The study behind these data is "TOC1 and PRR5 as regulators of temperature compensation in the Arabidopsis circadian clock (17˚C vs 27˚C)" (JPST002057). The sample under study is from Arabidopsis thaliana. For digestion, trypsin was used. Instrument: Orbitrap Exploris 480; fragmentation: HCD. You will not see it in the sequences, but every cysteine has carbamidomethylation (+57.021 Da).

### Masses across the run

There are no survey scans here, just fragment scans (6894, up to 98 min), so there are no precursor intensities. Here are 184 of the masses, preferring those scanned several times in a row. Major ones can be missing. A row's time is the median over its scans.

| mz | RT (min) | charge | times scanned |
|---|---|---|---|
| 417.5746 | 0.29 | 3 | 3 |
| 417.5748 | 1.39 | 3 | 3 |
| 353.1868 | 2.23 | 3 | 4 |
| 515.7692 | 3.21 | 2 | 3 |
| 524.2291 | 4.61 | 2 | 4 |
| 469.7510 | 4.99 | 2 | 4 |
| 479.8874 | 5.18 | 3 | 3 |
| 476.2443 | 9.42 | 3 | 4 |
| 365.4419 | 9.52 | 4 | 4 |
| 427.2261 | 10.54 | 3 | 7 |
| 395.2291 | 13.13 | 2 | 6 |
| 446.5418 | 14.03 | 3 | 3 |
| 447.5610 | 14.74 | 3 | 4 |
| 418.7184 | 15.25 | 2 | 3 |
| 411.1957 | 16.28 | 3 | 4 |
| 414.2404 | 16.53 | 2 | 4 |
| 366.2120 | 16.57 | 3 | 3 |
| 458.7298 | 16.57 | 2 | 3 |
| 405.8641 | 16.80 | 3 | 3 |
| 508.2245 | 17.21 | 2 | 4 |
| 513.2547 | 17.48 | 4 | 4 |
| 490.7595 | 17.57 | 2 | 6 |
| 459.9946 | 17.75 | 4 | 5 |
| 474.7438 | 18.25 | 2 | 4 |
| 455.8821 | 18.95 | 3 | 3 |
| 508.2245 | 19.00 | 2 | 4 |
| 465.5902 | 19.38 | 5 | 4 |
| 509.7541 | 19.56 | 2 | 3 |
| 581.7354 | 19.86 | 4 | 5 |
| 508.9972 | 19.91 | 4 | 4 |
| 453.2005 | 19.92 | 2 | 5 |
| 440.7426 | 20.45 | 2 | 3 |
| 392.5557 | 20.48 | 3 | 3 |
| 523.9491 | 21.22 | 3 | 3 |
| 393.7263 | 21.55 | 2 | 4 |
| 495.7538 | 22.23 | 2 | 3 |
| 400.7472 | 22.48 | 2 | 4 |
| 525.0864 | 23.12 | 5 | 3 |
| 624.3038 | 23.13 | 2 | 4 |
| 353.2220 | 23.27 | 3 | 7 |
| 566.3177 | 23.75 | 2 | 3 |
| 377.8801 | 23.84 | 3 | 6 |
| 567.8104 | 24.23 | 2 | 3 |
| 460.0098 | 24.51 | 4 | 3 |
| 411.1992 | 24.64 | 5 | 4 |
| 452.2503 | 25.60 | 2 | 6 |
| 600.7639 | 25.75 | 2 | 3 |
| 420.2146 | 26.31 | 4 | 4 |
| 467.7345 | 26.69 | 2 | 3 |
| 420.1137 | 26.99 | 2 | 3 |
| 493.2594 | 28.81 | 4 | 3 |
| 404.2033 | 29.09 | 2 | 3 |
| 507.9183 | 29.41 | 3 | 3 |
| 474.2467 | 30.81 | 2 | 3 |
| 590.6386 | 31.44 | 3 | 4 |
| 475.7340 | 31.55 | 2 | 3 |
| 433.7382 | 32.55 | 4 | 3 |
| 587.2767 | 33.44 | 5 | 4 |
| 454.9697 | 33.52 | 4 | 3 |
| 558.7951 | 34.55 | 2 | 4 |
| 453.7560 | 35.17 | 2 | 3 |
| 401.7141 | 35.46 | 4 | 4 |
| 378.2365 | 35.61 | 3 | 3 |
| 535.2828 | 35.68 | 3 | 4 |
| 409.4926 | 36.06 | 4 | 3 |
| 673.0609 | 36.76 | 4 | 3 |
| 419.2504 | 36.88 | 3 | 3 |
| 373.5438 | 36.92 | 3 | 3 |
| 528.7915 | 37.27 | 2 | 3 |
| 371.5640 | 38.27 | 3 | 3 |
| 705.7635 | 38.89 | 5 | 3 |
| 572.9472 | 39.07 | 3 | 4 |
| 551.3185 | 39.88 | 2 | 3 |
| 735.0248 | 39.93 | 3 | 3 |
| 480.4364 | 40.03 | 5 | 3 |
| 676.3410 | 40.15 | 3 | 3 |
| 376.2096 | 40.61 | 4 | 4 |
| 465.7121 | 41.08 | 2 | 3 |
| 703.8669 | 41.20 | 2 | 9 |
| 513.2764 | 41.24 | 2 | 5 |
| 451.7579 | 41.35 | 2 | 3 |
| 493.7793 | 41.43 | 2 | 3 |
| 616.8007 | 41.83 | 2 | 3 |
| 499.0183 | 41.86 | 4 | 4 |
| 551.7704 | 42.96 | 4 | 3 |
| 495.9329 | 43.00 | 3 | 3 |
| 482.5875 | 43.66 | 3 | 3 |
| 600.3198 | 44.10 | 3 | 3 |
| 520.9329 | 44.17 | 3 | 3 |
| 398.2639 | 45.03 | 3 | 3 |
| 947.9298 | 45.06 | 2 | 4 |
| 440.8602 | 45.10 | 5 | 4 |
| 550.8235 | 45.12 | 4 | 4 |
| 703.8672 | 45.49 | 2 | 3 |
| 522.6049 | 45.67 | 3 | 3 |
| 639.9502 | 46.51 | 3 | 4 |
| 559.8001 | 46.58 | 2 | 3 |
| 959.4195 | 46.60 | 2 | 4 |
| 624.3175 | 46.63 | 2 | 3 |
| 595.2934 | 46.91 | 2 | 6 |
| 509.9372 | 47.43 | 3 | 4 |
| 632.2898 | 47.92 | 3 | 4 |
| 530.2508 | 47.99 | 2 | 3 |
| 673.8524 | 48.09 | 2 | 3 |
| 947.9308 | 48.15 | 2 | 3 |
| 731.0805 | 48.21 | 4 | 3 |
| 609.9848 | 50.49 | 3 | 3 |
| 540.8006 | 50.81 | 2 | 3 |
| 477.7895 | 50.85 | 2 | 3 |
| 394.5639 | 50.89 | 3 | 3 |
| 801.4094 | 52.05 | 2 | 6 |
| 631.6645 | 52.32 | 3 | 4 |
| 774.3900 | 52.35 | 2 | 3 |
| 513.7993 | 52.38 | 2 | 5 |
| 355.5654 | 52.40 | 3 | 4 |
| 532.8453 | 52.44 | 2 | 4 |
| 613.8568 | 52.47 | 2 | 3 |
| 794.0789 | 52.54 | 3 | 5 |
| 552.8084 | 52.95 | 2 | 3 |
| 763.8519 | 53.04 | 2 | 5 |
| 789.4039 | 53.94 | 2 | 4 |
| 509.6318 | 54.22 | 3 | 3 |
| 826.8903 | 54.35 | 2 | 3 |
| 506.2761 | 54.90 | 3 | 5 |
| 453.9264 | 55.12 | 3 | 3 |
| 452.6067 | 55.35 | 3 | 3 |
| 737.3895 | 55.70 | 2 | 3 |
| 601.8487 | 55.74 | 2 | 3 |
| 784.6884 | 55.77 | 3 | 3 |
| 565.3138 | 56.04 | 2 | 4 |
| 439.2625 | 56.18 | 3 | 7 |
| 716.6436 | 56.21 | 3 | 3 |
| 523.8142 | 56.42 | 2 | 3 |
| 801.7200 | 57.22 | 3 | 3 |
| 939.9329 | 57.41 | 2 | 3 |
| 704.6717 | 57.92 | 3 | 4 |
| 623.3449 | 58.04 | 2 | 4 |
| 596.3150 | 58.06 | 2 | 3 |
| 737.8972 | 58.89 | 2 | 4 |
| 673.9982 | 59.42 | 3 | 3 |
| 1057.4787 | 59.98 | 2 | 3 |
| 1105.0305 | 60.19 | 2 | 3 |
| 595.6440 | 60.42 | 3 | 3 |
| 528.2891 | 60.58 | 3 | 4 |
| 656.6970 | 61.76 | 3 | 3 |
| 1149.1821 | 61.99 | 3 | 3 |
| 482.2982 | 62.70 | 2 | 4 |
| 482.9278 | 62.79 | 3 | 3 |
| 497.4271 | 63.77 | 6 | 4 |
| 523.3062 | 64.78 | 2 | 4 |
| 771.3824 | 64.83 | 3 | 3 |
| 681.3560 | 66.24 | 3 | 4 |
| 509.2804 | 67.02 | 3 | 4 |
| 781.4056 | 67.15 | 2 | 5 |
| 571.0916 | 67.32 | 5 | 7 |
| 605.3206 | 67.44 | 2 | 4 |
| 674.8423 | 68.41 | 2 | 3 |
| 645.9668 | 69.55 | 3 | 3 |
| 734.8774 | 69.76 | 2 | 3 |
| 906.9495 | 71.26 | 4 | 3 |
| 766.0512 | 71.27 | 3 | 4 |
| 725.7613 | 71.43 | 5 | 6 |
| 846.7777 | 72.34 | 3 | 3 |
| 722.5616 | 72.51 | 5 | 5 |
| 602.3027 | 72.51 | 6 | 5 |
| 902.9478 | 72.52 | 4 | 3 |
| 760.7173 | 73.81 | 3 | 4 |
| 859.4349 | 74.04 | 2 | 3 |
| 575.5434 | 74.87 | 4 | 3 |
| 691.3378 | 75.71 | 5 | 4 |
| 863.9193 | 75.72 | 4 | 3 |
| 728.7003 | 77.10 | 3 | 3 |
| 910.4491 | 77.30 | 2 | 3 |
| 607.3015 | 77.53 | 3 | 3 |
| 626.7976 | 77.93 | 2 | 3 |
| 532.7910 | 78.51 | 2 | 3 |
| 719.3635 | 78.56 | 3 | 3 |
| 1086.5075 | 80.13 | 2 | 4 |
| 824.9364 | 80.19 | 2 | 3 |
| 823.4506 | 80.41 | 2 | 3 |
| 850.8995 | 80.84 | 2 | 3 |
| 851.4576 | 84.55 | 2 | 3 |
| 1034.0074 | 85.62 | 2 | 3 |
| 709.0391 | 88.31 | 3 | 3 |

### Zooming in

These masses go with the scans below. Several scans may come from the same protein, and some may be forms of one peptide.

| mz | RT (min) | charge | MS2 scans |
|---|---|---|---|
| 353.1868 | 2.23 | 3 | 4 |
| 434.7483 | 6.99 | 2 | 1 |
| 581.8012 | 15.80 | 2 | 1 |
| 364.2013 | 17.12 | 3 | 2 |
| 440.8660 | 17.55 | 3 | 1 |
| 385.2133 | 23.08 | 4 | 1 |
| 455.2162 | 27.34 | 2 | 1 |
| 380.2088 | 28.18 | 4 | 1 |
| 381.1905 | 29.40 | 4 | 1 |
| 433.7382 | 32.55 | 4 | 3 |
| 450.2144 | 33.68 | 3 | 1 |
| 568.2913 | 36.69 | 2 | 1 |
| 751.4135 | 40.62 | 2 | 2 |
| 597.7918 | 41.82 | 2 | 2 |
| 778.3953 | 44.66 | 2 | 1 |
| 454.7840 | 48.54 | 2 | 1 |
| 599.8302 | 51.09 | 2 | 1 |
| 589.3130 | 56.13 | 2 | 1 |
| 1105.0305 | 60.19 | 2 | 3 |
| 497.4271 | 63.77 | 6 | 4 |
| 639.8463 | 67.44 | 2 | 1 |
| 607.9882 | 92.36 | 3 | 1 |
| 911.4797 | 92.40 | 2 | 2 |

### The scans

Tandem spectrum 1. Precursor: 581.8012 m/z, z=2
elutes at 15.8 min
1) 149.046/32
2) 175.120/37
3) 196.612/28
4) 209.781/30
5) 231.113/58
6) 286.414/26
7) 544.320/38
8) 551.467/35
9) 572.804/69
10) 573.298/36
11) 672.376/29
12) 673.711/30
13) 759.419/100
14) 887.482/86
Top candidate: QFQSQQQIR (99%)
Protein: TIC-like protein (TKL, F4J0W8)
Fragment ions: 175.120 y1; 544.320 y4; 672.376 y5; 759.419 y6; 887.482 y7; 572.804 prec-H2O^2; 573.298 prec-NH3^2

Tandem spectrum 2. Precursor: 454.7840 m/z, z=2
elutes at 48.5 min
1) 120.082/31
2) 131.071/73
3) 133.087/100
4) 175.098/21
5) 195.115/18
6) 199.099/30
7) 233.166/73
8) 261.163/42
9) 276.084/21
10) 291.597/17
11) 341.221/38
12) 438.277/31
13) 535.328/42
Top candidate: IFLPPPPK (99%)
Protein: V-type proton ATPase subunit E1 (VHA-E1, Q39258)
Fragment ions: 341.221 y3; 438.277 y4; 535.328 y5; 261.163 b2; 233.166 a2; 195.115 int. PP; 120.082 imm F

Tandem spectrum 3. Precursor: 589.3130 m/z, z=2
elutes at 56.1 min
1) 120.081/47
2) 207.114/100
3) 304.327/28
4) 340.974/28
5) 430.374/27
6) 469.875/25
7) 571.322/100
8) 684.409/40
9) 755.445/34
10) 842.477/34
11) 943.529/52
Top candidate: SFTSALPIGER (99%)
Protein: Adagio protein 2 (ADO2, Q8W420)
Fragment ions: 571.322 y5; 684.409 y6; 755.445 y7; 842.477 y8; 943.529 y9; 207.114 a2; 120.081 imm F

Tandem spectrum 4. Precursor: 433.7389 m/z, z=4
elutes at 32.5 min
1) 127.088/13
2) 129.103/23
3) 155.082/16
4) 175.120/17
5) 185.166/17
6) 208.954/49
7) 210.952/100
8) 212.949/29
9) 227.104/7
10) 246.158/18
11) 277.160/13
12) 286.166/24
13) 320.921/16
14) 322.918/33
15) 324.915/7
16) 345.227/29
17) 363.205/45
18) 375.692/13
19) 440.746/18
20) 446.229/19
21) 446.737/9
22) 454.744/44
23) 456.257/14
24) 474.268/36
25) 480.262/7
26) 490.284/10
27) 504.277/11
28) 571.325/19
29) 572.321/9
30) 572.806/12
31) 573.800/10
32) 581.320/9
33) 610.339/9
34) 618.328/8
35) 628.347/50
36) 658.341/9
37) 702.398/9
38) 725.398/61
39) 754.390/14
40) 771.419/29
Top candidate: KYHASAIHVPGPEVAR (99%)
Protein: Nitrilase 1 (NIT1, P32961)
Fragment ions: 175.120 y1; 246.158 y2; 345.227 y3; 474.268 y4; 571.325 y5; 286.166 y5^2; 628.347 y6; 725.398 y7; 363.205 y7^2; 658.341 b6; 771.419 b7; 454.744 b8^2; 504.277 b9^2; 581.320 b11^2; 456.257 y4-H2O; 277.160 y5-H2O^2; 610.339 y6-H2O; 754.390 b7-NH3; 446.229 b8-NH3^2; 572.806 b11-NH3^2; 127.088 int. PG-CO; 155.082 int. PG; 227.104 int. PE

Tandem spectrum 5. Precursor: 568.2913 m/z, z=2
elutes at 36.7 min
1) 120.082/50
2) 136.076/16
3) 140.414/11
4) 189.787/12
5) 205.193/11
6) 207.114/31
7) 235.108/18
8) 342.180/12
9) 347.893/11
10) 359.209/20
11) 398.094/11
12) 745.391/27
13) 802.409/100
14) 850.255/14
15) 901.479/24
Top candidate: FSVGGTVEPSR (90%)
Protein: Adagio protein 2 (ADO2, Q8W420)
Fragment ions: 359.209 y3; 745.391 y7; 802.409 y8; 901.479 y9; 235.108 b2; 342.180 y3-NH3; 207.114 a2; 120.082 imm F

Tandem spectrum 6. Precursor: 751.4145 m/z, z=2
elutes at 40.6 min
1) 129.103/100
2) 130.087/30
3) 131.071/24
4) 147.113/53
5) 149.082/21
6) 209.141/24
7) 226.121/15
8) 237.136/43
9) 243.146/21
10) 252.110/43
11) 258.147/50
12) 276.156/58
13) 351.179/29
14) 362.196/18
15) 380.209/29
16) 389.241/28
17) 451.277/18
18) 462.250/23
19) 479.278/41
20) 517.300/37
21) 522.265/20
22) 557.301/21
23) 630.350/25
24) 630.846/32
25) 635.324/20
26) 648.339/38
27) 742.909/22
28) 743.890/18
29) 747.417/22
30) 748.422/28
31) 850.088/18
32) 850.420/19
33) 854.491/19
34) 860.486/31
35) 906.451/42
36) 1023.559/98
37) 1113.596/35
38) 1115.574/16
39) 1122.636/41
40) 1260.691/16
Top candidate: KNHVYLVMGAIEK (99%)
Protein: Nitrilase 1 (NIT1, P32961)
Fragment ions: 147.113 y1; 276.156 y2; 389.241 y3; 517.300 y5; 648.339 y6; 747.417 y7; 860.486 y8; 1023.559 y9; 1122.636 y10; 630.350 y11^2; 243.146 b2; 380.209 b3; 479.278 b4; 854.491 b7; 1113.596 b10; 557.301 b10^2; 129.103 y1-H2O; 130.087 y1-NH3; 258.147 y2-H2O; 226.121 b2-NH3; 362.196 b3-H2O; 462.250 b4-NH3; 451.277 a4; 742.909 prec-NH3^2; 209.141 int. HV-CO; 237.136 int. HV; 252.110 int. NH; 351.179 int. NHV; 630.846 y11^2 M+1

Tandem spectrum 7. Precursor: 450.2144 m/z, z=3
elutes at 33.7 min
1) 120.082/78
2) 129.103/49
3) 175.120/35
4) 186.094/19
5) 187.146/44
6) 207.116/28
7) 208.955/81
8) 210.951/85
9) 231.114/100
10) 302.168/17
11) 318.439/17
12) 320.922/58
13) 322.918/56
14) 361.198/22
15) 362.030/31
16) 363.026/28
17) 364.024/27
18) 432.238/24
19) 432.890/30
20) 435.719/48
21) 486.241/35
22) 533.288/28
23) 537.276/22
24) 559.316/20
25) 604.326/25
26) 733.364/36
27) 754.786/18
Top candidate: EFTTHEATAWR (99%)
Protein: Adagio protein 2 (ADO2, Q8W420)
Fragment ions: 175.120 y1; 361.198 y2; 432.238 y3; 533.288 y4; 604.326 y5; 733.364 y6; 435.719 y7^2; 486.241 y8^2; 120.082 imm F

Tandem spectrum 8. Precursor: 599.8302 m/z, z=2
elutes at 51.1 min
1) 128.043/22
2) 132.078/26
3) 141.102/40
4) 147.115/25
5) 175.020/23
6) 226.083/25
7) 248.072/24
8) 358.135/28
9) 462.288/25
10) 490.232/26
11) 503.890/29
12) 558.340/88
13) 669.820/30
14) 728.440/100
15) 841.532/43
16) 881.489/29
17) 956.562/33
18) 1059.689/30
Top candidate: NQDLGIGLVNR (90%)
Protein: DNA-directed RNA polymerase subunit beta'' (rpoC2, P56764)
Fragment ions: 558.340 y5; 728.440 y7; 841.532 y8; 956.562 y9; 358.135 b3; 226.083 b2-NH3

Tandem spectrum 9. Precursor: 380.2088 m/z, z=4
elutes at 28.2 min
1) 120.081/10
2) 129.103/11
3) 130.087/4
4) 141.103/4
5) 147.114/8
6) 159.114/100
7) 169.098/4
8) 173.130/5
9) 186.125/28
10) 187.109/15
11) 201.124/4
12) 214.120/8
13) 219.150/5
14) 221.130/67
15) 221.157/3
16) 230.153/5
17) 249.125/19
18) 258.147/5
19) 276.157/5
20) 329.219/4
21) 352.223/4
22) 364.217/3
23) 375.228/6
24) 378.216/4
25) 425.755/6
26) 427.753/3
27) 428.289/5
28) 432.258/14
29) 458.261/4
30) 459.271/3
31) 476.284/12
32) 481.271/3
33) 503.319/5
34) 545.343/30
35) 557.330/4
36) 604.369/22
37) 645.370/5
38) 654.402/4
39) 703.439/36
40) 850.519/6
Top candidate: KNHVYLVM[Oxidation]GAIEK (90%)
Protein: Nitrilase 1 (NIT1, P32961)
Fragment ions: 147.114 y1; 276.157 y2; 378.216 b6^2; 427.753 b7^2; 129.103 y1-H2O; 130.087 y1-NH3; 258.147 y2-H2O

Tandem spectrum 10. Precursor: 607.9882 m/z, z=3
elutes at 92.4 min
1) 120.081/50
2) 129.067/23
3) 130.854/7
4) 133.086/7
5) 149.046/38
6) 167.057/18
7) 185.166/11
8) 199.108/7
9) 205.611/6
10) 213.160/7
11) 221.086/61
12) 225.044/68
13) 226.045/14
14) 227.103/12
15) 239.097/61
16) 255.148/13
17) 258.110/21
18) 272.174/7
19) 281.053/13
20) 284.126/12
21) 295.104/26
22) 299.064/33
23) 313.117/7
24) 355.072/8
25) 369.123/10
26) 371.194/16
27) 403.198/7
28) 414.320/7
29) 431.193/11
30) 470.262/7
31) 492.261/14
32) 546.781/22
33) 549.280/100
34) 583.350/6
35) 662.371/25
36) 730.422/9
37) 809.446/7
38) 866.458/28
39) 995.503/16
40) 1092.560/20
Top candidate: GAELVLFPEGFIGGYPR (99%)
Protein: Nitrilase 1 (NIT1, P32961)
Fragment ions: 272.174 y2; 492.261 y4; 549.280 y5; 662.371 y6; 809.446 y7; 866.458 y8; 995.503 y9; 1092.560 y10; 546.781 y10^2; 129.067 b2; 258.110 b3; 371.194 b4; 470.262 b5; 583.350 b6; 730.422 b7; 255.148 y2-NH3; 185.166 int. LV-CO; 199.108 int. PE-CO; 213.160 int. LV; 227.103 int. PE; 284.126 int. PEG; 431.193 int. FPEG; 120.081 imm F

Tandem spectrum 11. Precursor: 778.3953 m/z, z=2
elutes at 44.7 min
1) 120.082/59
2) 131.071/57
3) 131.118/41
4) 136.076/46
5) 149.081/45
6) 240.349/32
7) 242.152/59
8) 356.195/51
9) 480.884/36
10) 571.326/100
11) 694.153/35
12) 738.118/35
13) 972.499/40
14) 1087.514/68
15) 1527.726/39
Top candidate: LQNLDWSQPQQAK (90%)
Protein: TIC-like protein (TKL, F4J0W8)
Fragment ions: 571.326 y5; 972.499 y8; 1087.514 y9; 242.152 b2; 356.195 b3

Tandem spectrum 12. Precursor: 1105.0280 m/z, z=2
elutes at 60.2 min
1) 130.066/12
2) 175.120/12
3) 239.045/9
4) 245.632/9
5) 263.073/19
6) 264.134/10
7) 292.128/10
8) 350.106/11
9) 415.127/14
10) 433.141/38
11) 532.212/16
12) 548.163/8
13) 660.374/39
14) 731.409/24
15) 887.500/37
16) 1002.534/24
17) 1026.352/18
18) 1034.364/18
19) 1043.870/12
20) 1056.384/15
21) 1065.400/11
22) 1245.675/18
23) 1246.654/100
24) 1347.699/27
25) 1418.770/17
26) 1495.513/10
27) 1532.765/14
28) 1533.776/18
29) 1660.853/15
Top candidate: DM[Oxidation]STVQNATPFNGVAPSTTVR (90%)
Protein: Nitrilase 1 (NIT1, P32961)
Fragment ions: 175.120 y1; 660.374 y6; 731.409 y7; 887.500 y9; 1245.675 y12; 263.073 b2; 350.106 b3; 433.141 b4-H2O; 532.212 b5-H2O

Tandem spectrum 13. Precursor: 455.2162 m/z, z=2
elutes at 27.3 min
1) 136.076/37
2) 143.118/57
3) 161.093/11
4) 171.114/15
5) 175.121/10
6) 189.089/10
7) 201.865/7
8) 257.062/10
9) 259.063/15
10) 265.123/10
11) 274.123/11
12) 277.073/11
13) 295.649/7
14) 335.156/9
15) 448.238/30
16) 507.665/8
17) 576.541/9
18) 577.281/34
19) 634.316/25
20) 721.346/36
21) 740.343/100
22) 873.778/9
Top candidate: STSWICR (99%)
Protein: DNA-directed RNA polymerase subunit beta'' (rpoC2, P56764)
Fragment ions: 175.121 y1; 335.156 y2; 448.238 y3; 634.316 y4; 721.346 y5; 189.089 b2; 161.093 a2

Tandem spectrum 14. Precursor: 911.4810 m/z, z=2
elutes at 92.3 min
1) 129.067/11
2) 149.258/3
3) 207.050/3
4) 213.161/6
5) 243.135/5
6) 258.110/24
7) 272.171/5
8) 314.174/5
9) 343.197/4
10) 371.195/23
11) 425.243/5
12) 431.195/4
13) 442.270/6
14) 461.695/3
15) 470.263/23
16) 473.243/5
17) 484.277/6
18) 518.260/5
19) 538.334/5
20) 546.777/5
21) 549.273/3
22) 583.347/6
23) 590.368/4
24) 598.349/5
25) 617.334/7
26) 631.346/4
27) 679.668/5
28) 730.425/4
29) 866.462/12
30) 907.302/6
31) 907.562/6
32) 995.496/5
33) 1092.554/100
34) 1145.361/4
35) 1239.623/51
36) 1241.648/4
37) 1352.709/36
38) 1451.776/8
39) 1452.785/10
Same neutral mass as scan 10, at another charge and at about the same time. Shared peaks include scan 10's b5, b6, b7, y2, y8, y9, y10 and y10^2.
Top candidate: GAELVLFPEGFIGGYPR (99%)
Protein: Nitrilase 1 (NIT1, P32961)
Fragment ions: 272.171 y2; 866.462 y8; 995.496 y9; 1092.554 y10; 546.777 y10^2; 1239.623 y11; 1352.709 y12; 1451.776 y13; 129.067 b2; 258.110 b3; 371.195 b4; 470.263 b5; 583.347 b6; 730.425 b7; 343.197 a4; 442.270 a5; 213.161 int. LV; 243.135 int. EL; 314.174 int. AEL; 431.195 int. FPEG; 1452.785 y13 M+1

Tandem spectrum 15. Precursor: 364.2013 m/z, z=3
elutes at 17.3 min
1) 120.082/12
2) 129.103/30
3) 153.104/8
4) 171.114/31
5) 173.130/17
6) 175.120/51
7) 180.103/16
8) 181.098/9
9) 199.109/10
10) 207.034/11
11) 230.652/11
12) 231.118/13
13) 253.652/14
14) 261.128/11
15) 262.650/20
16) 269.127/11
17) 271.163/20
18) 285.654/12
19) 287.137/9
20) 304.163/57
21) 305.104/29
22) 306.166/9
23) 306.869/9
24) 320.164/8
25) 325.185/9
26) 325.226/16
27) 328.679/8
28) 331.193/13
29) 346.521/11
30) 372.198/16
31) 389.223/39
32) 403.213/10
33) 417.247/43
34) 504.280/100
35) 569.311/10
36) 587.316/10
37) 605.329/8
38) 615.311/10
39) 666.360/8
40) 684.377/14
Top candidate: KLM[Oxidation]PTSLER (99%)
Protein: Nitrilase 1 (NIT1, P32961) (or a close relative)
Fragment ions: 175.120 y1; 304.163 y2; 417.247 y3; 504.280 y4; 605.329 y5; 389.223 b3; 287.137 y2-NH3; 684.377 y6-H2O; 325.226 b3-CH4SO; 372.198 b3-NH3; 569.311 b5-H2O; 285.654 b5-NH3^2; 328.679 b6-H2O^2; 171.114 int. PT-CO; 181.098 int. PT-H2O; 199.109 int. PT; 261.128 int. LM[Oxidation]

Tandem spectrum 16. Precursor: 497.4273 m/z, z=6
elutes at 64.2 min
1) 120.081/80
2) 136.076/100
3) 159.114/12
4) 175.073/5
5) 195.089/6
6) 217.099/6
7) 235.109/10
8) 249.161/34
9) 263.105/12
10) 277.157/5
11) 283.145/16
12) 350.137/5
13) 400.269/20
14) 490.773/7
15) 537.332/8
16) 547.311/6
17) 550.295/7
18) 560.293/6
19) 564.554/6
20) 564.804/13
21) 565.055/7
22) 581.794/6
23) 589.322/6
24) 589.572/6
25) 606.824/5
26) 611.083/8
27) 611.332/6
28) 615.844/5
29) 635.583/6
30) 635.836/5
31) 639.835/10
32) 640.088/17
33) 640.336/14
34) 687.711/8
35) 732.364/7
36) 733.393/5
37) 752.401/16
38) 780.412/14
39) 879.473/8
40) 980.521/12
Top candidate: LYFDSVGHYSRPDVLHLTVNEHPRK (90%)
Protein: Nitrilase 1 (NIT1, P32961)
Fragment ions: 400.269 y3; 537.332 y4; 780.412 y6; 879.473 y7; 980.521 y8; 490.773 y8^2; 547.311 y9^2; 615.844 y10^2; 687.711 y17^3; 733.393 y18^3; 752.401 y19^3; 277.157 b2; 606.824 y10-H2O^2; 249.161 a2; 195.089 int. GH; 235.109 int. FD-CO; 263.105 int. FD; 350.137 int. FDS; 120.081 imm F; 136.076 imm Y

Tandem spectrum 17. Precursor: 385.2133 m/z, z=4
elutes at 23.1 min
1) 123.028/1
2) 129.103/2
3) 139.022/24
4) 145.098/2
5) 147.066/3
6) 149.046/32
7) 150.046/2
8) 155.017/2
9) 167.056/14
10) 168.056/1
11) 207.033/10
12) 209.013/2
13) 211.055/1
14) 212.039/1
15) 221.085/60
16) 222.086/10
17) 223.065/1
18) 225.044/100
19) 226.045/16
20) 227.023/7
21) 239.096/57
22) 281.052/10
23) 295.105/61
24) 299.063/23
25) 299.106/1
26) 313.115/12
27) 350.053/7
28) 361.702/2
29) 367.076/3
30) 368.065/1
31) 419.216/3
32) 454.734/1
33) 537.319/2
Top candidate: SKITVTADGQFSKR (90%)
Protein: Large ribosomal subunit protein eL22z (RPL22B, Q9M9W1) (or a close relative)
Fragment ions: 537.319 y4; 361.702 y6^2; 419.216 y7^2; 454.734 y8^2

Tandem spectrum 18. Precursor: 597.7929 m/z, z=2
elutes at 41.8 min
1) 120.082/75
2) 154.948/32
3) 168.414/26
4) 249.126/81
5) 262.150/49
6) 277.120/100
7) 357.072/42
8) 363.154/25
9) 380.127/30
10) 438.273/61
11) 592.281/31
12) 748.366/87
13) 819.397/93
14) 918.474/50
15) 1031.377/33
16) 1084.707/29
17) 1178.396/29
Top candidate: FEVAGVNTDSR (90%)
Protein: TIC-like protein (TKL, F4J0W8)
Fragment ions: 262.150 y2; 748.366 y7; 819.397 y8; 918.474 y9; 277.120 b2; 249.126 a2; 120.082 imm F

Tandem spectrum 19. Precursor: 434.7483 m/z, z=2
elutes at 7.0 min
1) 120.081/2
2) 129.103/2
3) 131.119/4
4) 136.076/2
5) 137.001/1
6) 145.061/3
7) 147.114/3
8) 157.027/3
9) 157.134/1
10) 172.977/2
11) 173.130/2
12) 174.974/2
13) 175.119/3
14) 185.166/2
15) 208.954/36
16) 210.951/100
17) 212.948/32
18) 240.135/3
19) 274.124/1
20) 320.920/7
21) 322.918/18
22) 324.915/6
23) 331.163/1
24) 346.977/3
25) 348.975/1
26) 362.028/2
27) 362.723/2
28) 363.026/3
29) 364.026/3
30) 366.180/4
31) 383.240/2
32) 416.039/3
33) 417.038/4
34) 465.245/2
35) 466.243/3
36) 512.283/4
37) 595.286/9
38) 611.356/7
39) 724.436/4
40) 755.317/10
Top candidate: GSLVEHVK (90%)
Protein: Proline--tRNA ligase, cytoplasmic (At3g62120, Q9M1R2)
Fragment ions: 147.114 y1; 383.240 y3; 512.283 y4; 611.356 y5; 724.436 y6; 362.723 y6^2; 145.061 b2; 129.103 y1-H2O; 240.135 b3-H2O

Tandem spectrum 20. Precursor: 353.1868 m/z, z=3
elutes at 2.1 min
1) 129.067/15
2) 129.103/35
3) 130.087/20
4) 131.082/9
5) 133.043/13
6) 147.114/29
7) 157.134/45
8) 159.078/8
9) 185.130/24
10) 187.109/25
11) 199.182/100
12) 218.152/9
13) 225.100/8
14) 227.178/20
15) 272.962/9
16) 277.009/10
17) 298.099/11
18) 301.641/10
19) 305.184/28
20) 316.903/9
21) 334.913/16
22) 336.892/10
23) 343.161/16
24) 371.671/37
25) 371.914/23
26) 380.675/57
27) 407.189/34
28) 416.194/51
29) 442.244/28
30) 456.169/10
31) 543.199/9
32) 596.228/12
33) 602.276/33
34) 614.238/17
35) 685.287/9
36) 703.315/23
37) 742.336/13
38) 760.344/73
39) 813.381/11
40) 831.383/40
Top candidate: ILAGTCHSAK (99%)
Protein: Small ribosomal subunit protein uS17z (RPS11A, P16181) (or a close relative)
Fragment ions: 147.114 y1; 218.152 y2; 305.184 y3; 442.244 y4; 602.276 y5; 301.641 y5^2; 760.344 y7; 380.675 y7^2; 831.383 y8; 416.194 y8^2; 227.178 b2; 129.103 y1-H2O; 130.087 y1-NH3; 343.161 y6-H2O^2; 742.336 y7-H2O; 371.671 y7-H2O^2; 813.381 y8-H2O; 407.189 y8-H2O^2; 199.182 a2; 129.067 int. AG; 131.082 int. GT-CO; 157.134 int. LA-CO; 159.078 int. GT; 185.130 int. LA; 225.100 int. HS; 298.099 int. CH; 456.169 int. GTCH; 133.043 imm C(cam)

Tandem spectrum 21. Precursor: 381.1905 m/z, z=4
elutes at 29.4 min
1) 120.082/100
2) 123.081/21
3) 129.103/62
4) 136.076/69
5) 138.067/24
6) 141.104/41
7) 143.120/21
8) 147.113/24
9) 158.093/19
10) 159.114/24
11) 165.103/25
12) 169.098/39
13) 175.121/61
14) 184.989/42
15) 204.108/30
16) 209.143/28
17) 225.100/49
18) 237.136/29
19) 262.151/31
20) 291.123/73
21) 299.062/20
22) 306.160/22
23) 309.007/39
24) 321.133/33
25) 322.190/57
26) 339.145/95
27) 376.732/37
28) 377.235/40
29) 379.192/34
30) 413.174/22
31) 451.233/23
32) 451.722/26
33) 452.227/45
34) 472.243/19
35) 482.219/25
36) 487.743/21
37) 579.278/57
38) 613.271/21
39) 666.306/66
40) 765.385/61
Top candidate: HSNIPAHVSPCFR (99%)
Protein: Small ribosomal subunit protein uS17z (RPS11A, P16181) (or a close relative)
Fragment ions: 175.121 y1; 322.190 y2; 482.219 y3; 579.278 y4; 666.306 y5; 765.385 y6; 451.722 y7^2; 225.100 b2; 339.145 b3; 452.227 b4; 379.192 b7^2; 472.243 b9^2; 158.093 y1-NH3; 321.133 b3-H2O; 141.104 int. PA-CO; 169.098 int. PA; 209.143 int. HV-CO; 237.136 int. HV; 306.160 int. PAH; 120.082 imm F

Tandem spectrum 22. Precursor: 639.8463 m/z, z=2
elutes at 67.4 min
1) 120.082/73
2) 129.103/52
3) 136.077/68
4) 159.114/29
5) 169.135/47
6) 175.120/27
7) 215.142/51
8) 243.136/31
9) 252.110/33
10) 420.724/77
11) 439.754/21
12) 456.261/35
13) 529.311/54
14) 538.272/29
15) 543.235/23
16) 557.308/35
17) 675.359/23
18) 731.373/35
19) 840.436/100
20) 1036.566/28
Top candidate: EIPVPWTPPSR (99%)
Protein: Adagio protein 2 (ADO2, Q8W420)
Fragment ions: 175.120 y1; 456.261 y4; 557.308 y5; 840.436 y7; 420.724 y7^2; 1036.566 y9; 243.136 b2; 215.142 a2

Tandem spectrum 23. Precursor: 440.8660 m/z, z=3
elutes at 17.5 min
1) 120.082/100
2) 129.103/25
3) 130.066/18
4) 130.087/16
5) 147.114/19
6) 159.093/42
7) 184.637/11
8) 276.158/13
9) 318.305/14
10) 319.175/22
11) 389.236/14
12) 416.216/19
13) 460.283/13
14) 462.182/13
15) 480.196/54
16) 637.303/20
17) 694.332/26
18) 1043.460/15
Top candidate: HGGGGGGFGGGGFGSR (90%)
Protein: Keratin, type II cytoskeletal 2 epidermal (KRT2, P35908, Homo sapiens) (or a close relative), a common contaminant
Fragment ions: 319.175 y3; 637.303 y7; 694.332 y8; 480.196 b7; 462.182 b7-H2O; 120.082 imm F

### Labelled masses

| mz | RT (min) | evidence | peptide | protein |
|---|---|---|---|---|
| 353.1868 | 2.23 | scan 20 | ILAGTCHSAK | RPS11A (or a close relative) |
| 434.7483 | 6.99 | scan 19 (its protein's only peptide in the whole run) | GSLVEHVK | At3g62120 (rests on one peptide) |
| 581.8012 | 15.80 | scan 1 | QFQSQQQIR | TKL |
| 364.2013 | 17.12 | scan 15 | KLM[Oxidation]PTSLER | NIT1 (or a close relative) |
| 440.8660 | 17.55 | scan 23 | HGGGGGGFGGGGFGSR | KRT2 of Homo sapiens (or a close relative), a contaminant |
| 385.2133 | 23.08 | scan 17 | SKITVTADGQFSKR | RPL22B (or a close relative) |
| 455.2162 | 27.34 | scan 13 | STSWICR | rpoC2 |
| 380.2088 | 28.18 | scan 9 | KNHVYLVM[Oxidation]GAIEK | NIT1 |
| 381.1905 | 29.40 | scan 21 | HSNIPAHVSPCFR | RPS11A (or a close relative) |
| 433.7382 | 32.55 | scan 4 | KYHASAIHVPGPEVAR | NIT1 |
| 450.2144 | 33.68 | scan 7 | EFTTHEATAWR | ADO2 |
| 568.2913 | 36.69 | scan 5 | FSVGGTVEPSR | ADO2 |
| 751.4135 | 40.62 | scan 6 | KNHVYLVMGAIEK | NIT1 |
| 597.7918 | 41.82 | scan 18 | FEVAGVNTDSR | TKL |
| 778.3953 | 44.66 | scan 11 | LQNLDWSQPQQAK | TKL |
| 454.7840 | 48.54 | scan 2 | IFLPPPPK | VHA-E1 |
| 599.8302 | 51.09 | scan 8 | NQDLGIGLVNR | rpoC2 |
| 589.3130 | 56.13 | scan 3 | SFTSALPIGER | ADO2 |
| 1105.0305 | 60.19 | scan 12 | DM[Oxidation]STVQNATPFNGVAPSTTVR | NIT1 |
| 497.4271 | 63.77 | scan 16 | LYFDSVGHYSRPDVLHLTVNEHPRK | NIT1 |
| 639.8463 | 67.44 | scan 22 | EIPVPWTPPSR | ADO2 |
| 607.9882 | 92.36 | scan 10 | GAELVLFPEGFIGGYPR | NIT1 |
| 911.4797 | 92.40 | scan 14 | GAELVLFPEGFIGGYPR | NIT1 |

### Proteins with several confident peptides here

- Scans 1, 11 and 18: 3 peptides of TIC-like protein (TKL, F4J0W8). These scans cover residues 365-377, 682-692 and 871-879 of its 978 residues.
- Scans 3, 5, 7 and 22: 4 peptides of Adagio protein 2 (ADO2, Q8W420). These scans cover residues 179-189, 272-282, 284-294 and 441-451 of its 611 residues.
- Scans 4, 6, 9, 10, 12, 14, 15 and 16: 6 peptides of Nitrilase 1 (NIT1, P32961). These scans cover residues 6-26, 57-73, 94-109, 116-128, 152-160 and 305-329 of its 346 residues. 1 of the peptides could also come from a close relative.
- Scans 8 and 13: 2 peptides of DNA-directed RNA polymerase subunit beta'' (rpoC2, P56764). These scans cover residues 266-276 and 295-301 of its 1376 residues.
- Scans 20 and 21: 2 peptides of Small ribosomal subunit protein uS17z (RPS11A, P16181). These scans cover residues 71-80 and 105-117 of its 160 residues. Each could also come from a close relative.